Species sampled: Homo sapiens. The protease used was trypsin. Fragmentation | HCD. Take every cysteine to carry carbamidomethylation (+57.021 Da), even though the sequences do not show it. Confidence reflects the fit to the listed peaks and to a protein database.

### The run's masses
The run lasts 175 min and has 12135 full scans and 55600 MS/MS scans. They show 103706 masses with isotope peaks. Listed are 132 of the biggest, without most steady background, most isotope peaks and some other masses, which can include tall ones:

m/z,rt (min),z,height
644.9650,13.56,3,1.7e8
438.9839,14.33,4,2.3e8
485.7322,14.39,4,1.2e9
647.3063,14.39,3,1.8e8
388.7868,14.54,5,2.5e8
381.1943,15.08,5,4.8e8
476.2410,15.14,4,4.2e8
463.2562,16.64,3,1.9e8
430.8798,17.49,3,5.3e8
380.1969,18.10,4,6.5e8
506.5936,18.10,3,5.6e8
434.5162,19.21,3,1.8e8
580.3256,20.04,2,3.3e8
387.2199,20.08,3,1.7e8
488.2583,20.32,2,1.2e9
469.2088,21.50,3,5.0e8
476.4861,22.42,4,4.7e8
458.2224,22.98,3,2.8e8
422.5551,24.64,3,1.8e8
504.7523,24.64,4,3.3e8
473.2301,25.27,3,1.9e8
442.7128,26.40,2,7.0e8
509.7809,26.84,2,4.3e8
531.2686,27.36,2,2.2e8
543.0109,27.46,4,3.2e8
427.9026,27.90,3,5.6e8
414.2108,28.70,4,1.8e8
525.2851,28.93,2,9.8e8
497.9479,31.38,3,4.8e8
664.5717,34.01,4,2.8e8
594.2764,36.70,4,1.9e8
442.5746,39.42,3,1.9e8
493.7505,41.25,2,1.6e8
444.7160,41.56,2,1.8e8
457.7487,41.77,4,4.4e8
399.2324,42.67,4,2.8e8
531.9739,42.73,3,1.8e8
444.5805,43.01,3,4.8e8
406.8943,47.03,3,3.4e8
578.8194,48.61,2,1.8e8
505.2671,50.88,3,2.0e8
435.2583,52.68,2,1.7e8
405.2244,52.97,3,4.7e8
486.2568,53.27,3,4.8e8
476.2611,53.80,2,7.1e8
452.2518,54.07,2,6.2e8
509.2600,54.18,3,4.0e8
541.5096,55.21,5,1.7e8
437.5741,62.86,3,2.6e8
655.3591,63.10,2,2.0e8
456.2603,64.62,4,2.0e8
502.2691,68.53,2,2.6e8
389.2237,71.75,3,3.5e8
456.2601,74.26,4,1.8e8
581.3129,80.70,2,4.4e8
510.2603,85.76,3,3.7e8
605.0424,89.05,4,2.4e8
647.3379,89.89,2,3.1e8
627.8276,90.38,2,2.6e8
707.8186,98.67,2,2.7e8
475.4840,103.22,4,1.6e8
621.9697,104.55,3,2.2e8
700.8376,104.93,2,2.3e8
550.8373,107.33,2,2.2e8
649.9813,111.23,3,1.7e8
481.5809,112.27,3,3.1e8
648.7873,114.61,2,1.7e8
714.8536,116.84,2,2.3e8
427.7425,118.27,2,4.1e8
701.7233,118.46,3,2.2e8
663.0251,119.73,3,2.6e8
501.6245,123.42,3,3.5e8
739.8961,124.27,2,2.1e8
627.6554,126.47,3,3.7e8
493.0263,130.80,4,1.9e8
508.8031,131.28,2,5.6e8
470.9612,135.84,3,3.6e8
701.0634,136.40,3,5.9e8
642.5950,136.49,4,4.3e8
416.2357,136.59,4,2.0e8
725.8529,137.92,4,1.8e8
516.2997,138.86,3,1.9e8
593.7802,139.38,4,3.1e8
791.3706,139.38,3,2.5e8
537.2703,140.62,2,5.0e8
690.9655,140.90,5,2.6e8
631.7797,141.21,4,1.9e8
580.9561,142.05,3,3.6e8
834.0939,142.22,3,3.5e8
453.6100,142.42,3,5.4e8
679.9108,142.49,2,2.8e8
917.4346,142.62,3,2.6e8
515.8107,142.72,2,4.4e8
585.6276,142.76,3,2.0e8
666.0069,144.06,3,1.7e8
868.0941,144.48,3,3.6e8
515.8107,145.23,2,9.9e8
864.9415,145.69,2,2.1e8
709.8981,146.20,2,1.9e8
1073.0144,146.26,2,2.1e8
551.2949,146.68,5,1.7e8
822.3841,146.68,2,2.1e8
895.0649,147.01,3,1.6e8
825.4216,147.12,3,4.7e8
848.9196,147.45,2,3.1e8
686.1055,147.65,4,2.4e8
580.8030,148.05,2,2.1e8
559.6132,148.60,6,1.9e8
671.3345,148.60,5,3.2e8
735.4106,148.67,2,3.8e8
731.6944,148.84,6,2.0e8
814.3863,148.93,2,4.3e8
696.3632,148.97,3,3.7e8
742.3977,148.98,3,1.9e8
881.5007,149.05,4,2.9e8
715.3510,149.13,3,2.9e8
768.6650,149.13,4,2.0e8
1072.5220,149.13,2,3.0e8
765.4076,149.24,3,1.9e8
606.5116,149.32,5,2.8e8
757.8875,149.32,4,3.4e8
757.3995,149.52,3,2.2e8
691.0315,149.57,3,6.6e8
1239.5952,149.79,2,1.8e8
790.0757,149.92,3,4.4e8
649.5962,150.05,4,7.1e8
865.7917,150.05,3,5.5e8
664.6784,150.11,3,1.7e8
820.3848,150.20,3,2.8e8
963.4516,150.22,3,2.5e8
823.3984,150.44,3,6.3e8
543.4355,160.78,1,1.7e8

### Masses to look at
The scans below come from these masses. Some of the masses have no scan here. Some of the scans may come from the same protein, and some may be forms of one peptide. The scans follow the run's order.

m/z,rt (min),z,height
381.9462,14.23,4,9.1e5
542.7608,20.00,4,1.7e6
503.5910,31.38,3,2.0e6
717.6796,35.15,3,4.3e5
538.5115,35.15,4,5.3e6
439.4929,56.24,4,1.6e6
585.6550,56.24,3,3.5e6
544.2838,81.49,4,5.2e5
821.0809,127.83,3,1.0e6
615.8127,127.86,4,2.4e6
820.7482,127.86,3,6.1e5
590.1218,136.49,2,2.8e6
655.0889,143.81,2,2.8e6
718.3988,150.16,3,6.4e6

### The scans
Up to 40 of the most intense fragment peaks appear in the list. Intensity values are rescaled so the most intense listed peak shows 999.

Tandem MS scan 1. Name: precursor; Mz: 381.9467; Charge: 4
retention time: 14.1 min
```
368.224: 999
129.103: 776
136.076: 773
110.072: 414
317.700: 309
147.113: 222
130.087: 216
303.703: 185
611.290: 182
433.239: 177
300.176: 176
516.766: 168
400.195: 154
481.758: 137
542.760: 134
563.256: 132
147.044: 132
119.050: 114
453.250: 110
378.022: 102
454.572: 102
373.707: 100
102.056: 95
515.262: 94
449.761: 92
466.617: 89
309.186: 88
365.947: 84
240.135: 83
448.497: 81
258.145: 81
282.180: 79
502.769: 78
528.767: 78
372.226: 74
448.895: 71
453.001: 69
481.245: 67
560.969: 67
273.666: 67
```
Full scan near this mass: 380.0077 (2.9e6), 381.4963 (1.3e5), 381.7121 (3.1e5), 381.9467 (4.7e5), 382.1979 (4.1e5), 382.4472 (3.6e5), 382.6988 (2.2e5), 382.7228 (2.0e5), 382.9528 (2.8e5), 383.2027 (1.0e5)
Peak annotations:
y(1) +K: 147.113
y(8)^2: 481.758
y(11)^3 +QRD: 454.572
b(4): 563.256
b(7)^2 +IRE: 481.245
b(8)^2 +A: 516.766
y(1)-H2O: 129.103
y(1)-NH3: 130.087
y(2)-NH3: 258.145
y(8)-CH4SO^2: 449.761
parent-CH4SO^4: 365.947
int QRD: 400.195
immonium E: 102.056
immonium Y: 136.076
Proposed peptides:
* YQRDIREAM(+15.99)AQK (confidence 90%)

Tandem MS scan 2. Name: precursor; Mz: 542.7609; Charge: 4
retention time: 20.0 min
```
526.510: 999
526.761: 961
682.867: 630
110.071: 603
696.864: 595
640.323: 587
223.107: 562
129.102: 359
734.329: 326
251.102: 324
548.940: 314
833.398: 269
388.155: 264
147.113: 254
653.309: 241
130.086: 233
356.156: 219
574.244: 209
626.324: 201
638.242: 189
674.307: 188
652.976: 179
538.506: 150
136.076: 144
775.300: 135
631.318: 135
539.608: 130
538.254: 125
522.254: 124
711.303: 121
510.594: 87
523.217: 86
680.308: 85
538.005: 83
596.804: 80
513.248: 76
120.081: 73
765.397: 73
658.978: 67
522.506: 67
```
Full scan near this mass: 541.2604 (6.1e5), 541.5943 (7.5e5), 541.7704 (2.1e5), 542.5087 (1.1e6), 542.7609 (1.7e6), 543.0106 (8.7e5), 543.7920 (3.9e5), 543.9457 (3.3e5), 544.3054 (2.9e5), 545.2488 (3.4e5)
Peak annotations:
y(1) +K: 147.113
y(4) +M(+15.99)ND: 523.217
y(5) +D: 638.242
y(6) +H: 775.300
y(6)^2: 388.155
b(10)^2: 596.804
b(11)^2 +S: 640.323
b(12)^2 +I: 696.864
b(13)^2 +H: 765.397
b(13)^3: 510.594
b(14)^3 +D: 548.940
b(17)^3 +M(+15.99)ND: 674.307
y(1)-H2O: 129.102
y(1)-NH3: 130.086
y(5)-CH4SO: 574.244
y(6)-CH4SO: 711.303
y(6)-CH4SO^2: 356.156
b(11)-H2O^2: 631.318
parent-CH4SO^4: 526.510
parent-H2O^4: 538.005
parent-NH3^4: 538.254
immonium H: 110.071
immonium Y: 136.076
parent-CH4SO^4+i: 526.761
parent-NH3^4+i: 538.506
Proposed peptides:
* RYLSAQRESTSIHDM(+15.99)NDK picked at isotope +1 (confidence 90%)

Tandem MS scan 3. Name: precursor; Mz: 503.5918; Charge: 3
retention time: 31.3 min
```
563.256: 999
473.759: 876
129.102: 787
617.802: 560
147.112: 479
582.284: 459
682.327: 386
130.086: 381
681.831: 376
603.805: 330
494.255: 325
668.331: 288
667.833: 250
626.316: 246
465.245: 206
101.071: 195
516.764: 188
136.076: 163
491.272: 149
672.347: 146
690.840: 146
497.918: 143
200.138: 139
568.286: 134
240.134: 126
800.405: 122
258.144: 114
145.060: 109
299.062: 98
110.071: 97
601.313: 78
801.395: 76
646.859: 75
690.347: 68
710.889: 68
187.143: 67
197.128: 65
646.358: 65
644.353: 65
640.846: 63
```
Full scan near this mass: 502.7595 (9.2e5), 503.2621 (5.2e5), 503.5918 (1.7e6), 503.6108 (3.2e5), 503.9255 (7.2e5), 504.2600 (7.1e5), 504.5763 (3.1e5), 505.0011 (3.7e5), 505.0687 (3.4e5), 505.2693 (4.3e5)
Relative to scan 1, the neutral mass is about 16.00 Da lighter. The peaks in common include scan 1's b(4), b(8)^2 and y(1). Moved by the same mass, divided by the ion's charge: scan 1's y(8)^2 to 473.759.
Peak annotations:
y(1) +K: 147.112
y(8)^2: 473.759
b(4): 563.256
b(8)^2: 516.764
b(9)^2 +M: 582.284
b(10)^2 +A: 617.802
b(11)^2 +Q: 681.831
y(1)-H2O: 129.102
y(1)-NH3: 130.086
y(2)-NH3: 258.144
y(8)-NH3^2: 465.245
parent-NH3^3: 497.918
immonium Q: 101.071
immonium Y: 136.076
b(11)^2+i: 682.327
Proposed peptides:
* YQRDIREAMAQK (confidence 90%)

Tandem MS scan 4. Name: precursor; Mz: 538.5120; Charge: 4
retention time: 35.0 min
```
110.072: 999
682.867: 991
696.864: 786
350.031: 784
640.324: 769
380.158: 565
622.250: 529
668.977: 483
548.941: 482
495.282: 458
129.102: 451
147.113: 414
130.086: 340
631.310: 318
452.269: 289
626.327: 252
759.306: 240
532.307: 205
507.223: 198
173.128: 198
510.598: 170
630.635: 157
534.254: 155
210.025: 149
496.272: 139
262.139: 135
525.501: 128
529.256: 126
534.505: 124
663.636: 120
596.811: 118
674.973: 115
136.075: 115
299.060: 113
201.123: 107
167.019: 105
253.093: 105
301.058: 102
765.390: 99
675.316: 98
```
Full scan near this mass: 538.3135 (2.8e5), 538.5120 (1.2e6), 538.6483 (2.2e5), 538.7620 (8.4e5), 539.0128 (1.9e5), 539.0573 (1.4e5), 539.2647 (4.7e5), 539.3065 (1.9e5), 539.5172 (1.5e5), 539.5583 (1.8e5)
Peak annotations:
y(1) +K: 147.113
y(2) +D: 262.139
y(4) +MN: 507.223
y(5) +D: 622.250
y(6) +H: 759.306
y(6)^2: 380.158
b(10)^2: 596.811
b(11)^2 +S: 640.324
b(12)^2 +I: 696.864
b(13)^2 +H: 765.390
b(13)^3: 510.598
b(14)^3 +D: 548.941
b(16)^3 +MN: 630.635
b(17)^3 +D: 668.977
y(1)-H2O: 129.102
y(1)-NH3: 130.086
parent-NH3^4: 534.254
int LS-CO: 173.128
int LS: 201.123
int HD: 253.093
immonium H: 110.072
immonium Y: 136.075
parent-NH3^4+i: 534.505
Proposed peptides:
* RYLSAQRESTSIHDMNDK (confidence 90%)

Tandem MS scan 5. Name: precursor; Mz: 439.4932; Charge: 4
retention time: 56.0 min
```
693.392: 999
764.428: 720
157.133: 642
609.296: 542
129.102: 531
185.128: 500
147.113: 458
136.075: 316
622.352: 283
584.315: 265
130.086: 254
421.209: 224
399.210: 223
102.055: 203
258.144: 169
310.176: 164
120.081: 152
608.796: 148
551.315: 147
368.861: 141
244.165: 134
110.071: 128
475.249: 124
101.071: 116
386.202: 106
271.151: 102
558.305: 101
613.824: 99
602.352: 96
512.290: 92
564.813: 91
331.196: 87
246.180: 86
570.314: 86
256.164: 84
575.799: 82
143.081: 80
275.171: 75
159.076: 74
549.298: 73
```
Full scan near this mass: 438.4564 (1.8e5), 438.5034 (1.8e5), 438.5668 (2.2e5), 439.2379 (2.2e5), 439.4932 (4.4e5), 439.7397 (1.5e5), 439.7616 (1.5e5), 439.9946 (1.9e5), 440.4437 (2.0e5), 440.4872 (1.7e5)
Peak annotations:
y(1) +K: 147.113
y(2) +Q: 275.171
y(4) +AE: 475.249
y(9)^2: 558.305
b(2) +NR: 271.151
b(3) +Q: 399.210
b(4) +L: 512.290
b(9)^2: 584.315
y(1)-H2O: 129.102
y(1)-NH3: 130.086
y(2)-NH3: 258.144
y(3)-H2O: 386.202
y(9)-H2O^2: 549.298
y(10)-NH3^2: 613.824
b(9)-NH3^2: 575.799
immonium Q: 101.071
immonium E: 102.055
Proposed peptides:
* NRQLQERLELAEQK (confidence 99%)

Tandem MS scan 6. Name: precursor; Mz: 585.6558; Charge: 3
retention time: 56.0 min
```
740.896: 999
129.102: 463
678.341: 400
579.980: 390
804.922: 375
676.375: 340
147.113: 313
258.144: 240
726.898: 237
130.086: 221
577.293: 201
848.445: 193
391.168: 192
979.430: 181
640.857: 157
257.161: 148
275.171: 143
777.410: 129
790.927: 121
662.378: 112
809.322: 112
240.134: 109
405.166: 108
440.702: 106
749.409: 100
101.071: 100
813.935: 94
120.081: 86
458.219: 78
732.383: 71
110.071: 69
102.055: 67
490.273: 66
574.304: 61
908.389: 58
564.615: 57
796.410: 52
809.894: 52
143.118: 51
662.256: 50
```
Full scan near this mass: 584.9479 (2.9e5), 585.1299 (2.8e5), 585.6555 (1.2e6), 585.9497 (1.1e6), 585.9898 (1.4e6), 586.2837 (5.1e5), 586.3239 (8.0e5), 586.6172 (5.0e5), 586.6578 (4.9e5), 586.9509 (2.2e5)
Peak annotations:
y(1) +K: 147.113
y(2) +Q: 275.171
b(10)^2: 640.857
b(11)^2 +A: 676.375
b(12)^2 +E: 740.896
b(13)^2 +Q: 804.922
y(1)-H2O: 129.102
y(1)-NH3: 130.086
y(2)-H2O: 257.161
y(2)-NH3: 258.144
b(12)-NH3^2: 732.383
b(13)-NH3^2: 796.410
parent-NH3^3: 579.980
immonium Q: 101.071
immonium E: 102.055
Proposed peptides:
* NRQLQERLELAEQK (confidence 90%)
Likely co-fragmented peptide: M(+15.99)DENRFVAVTSSNAAK/3 at m/z 585.95, with y(6) 577.293, b(5) 662.256, y(7) 678.341, y(8) 777.410, b(6) 809.322, y(9) 848.445, b(7) 908.389, b(8) 979.430

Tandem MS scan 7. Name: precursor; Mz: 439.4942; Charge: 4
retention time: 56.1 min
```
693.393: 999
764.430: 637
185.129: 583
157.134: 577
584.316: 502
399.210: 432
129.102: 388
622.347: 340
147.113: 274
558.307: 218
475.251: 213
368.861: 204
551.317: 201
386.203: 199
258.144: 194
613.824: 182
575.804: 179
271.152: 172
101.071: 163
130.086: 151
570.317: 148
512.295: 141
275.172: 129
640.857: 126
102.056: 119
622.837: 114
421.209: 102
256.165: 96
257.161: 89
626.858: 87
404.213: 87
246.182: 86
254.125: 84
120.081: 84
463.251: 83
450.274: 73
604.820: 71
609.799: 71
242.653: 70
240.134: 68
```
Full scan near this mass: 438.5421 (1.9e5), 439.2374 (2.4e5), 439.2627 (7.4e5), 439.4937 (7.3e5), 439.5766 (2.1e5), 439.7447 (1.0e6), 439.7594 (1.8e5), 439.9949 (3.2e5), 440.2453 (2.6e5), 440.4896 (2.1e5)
Same neutral mass as scan 6, at another charge and at about the same time. The peaks in common include that scan's b(10)^2, y(1) and y(2).
Peak annotations:
y(1) +K: 147.113
y(2) +Q: 275.172
y(3) +E: 404.213
y(4) +A: 475.251
y(9)^2: 558.307
b(2) +NR: 271.152
b(3) +Q: 399.210
b(4) +L: 512.295
b(7)^2 +QER: 463.251
b(9)^2 +LE: 584.316
b(10)^2 +L: 640.857
y(1)-H2O: 129.102
y(1)-NH3: 130.086
y(2)-H2O: 257.161
y(2)-NH3: 258.144
y(3)-H2O: 386.203
y(10)-NH3^2: 613.824
b(2)-NH3: 254.125
b(9)-NH3^2: 575.804
int LA-CO: 157.134
int LA: 185.129
immonium Q: 101.071
immonium E: 102.056
Proposed peptides:
* NRQLQERLELAEQK (confidence 99%)

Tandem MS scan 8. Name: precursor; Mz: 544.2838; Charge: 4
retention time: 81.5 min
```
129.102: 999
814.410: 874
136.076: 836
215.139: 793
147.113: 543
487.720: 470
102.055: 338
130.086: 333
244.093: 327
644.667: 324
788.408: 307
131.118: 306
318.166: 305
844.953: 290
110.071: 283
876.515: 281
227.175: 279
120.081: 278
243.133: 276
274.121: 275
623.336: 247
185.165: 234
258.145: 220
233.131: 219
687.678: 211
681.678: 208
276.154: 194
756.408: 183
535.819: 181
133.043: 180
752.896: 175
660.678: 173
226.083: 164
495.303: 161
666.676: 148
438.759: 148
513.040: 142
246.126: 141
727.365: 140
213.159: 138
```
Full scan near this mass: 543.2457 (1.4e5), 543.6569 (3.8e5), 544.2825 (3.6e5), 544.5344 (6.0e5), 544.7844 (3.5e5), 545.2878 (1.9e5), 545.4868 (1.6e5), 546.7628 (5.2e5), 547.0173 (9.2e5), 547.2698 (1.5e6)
Peak annotations:
y(1) +K: 147.113
y(2) +E: 276.154
y(12)^2: 752.896
y(13)^2 +A: 788.408
y(14)^2 +L: 844.953
y(16)^3 +NE: 644.667
y(17)^3 +E: 687.678
b(2) +LE: 243.133
y(1)-H2O: 129.102
y(1)-NH3: 130.086
y(2)-H2O: 258.145
y(13)-CH4SO^2: 756.408
a(2): 215.139
immonium E: 102.055
Proposed peptides:
* LENELANKEAILRQM(+15.99)EEK (confidence 90%)

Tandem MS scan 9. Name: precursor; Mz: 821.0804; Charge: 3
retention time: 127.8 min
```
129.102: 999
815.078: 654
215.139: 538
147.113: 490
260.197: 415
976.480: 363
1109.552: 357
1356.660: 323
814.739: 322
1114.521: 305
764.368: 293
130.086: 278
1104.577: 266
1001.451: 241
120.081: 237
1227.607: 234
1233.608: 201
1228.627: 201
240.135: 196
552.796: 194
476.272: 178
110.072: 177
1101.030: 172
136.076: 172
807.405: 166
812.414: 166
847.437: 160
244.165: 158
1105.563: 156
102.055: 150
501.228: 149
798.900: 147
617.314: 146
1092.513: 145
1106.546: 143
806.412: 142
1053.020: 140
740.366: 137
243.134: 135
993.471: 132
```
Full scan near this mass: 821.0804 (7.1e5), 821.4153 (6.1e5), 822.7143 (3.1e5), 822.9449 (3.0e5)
Peak annotations:
y(1) +K: 147.113
y(2) +L: 260.197
y(4) +SE: 476.272
y(7) +EEI: 847.437
y(8) +E: 976.480
y(9) +K: 1104.577
y(9)^2: 552.796
y(10) +E: 1233.608
y(10)^2: 617.314
y(18)^2: 1109.552
b(2) +EL: 243.134
b(8): 1001.451
b(8)^2: 501.228
b(9) +L: 1114.521
b(10) +L: 1227.607
b(11) +E: 1356.660
b(13)^2 +KE: 807.405
b(18)^2: 1101.030
y(1)-H2O: 129.102
y(1)-NH3: 130.086
b(13)-NH3^2: 798.900
b(18)-NH3^2: 1092.513
a(1): 102.055
a(2): 215.139
parent-H2O^3: 814.739
parent-NH3^3: 815.078
Proposed peptides:
* ELNACREQLLEKEEEISELK picked at isotope +1 (confidence 99%)

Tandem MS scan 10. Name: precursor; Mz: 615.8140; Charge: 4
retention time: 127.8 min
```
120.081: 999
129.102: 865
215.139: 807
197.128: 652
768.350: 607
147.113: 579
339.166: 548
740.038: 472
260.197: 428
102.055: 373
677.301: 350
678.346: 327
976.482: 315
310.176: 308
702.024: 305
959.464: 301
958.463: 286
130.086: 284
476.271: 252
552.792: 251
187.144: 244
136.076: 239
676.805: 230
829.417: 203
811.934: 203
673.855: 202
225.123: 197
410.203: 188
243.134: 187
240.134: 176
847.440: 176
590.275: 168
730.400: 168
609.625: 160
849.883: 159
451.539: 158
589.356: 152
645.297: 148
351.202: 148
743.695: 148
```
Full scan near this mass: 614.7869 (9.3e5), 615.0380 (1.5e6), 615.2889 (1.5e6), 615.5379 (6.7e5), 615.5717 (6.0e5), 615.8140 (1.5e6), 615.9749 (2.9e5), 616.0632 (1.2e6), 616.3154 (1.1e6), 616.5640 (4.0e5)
Peak annotations:
y(1) +K: 147.113
y(2) +L: 260.197
y(4) +SE: 476.271
y(5) +I: 589.356
y(7) +EE: 847.440
y(8) +E: 976.482
y(9)^2 +K: 552.792
y(11)^2 +LE: 673.855
y(12)^2 +L: 730.400
y(16)^3: 678.346
y(17)^3 +A: 702.024
y(18)^3 +N: 740.038
b(2) +EL: 243.134
y(1)-H2O: 129.102
y(1)-NH3: 130.086
y(8)-H2O: 958.463
y(8)-NH3: 959.464
b(2)-H2O: 225.123
b(3)-H2O: 339.166
b(4)-H2O: 410.203
a(1): 102.055
a(2): 215.139
Proposed peptides:
* ELNACREQLLEKEEEISELK (confidence 99%)

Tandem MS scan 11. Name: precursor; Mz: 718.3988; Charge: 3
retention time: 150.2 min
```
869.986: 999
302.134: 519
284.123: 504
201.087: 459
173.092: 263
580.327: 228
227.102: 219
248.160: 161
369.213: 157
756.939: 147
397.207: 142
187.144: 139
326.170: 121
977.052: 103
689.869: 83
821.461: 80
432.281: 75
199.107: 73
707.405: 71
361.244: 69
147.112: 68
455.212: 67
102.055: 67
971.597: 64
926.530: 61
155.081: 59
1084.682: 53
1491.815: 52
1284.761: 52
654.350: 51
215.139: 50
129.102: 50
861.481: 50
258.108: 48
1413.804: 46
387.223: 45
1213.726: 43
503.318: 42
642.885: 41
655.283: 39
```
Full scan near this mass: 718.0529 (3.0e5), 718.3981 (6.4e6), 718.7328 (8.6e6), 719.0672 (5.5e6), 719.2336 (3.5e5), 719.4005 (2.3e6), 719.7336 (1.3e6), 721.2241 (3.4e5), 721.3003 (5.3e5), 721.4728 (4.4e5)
Peak annotations:
y(1) +K: 147.112
y(2) +T: 248.160
y(3) +L: 361.244
y(4) +A: 432.281
y(5) +A: 503.318
y(9): 971.597
y(10) +L: 1084.682
y(11) +E: 1213.726
y(12) +A: 1284.761
y(12)^2: 642.885
y(13) +E: 1413.804
y(13)^2: 707.405
y(14)^2 +V: 756.939
y(15)^2 +E: 821.461
y(16)^2 +P: 869.986
y(17)^2 +L: 926.530
y(18)^2 +T: 977.052
b(2) +AE: 201.087
b(3) +T: 302.134
y(1)-H2O: 129.102
y(16)-NH3^2: 861.481
b(3)-H2O: 284.123
b(4)-H2O: 397.207
a(2): 173.092
int TL-CO: 187.144
int PE-CO: 199.107
int TL: 215.139
int PE: 227.102
int PEV: 326.170
int PEVE: 455.212
immonium E: 102.055
Proposed peptides:
* AETLPEVEAELAQRIAALTK (confidence 99%)

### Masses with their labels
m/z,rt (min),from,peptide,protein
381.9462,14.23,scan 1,YQRDIREAM(+15.99)AQK,PPFIA2
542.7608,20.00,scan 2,RYLSAQRESTSIHDM(+15.99)NDK picked at isotope +1,PPFIA2
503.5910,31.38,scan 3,YQRDIREAMAQK,PPFIA2
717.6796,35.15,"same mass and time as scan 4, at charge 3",RYLSAQRESTSIHDMNDK,PPFIA2
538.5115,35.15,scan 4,RYLSAQRESTSIHDMNDK,PPFIA2
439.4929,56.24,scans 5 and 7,NRQLQERLELAEQK,PPFIA2 (or a close relative)
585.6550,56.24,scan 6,NRQLQERLELAEQK,PPFIA2 (or a close relative)
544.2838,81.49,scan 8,LENELANKEAILRQM(+15.99)EEK,PPFIA2
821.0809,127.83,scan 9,ELNACREQLLEKEEEISELK picked at isotope +1,PPFIA2
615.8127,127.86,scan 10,ELNACREQLLEKEEEISELK,PPFIA2
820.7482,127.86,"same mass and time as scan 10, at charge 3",ELNACREQLLEKEEEISELK,PPFIA2
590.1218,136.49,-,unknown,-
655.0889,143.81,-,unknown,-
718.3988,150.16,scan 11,AETLPEVEAELAQRIAALTK,PPFIA2 (or a close relative)

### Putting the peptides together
- Scans 1, 2, 3, 4, 5, 6, 7, 8, 9, 10 and 11: 6 peptides of Liprin-alpha-2 (PPFIA2, O75334). These scans cover residues 109-128, 322-333, 346-395 and 403-422 of its 1257 residues. 2 of the peptides could also come from a close relative.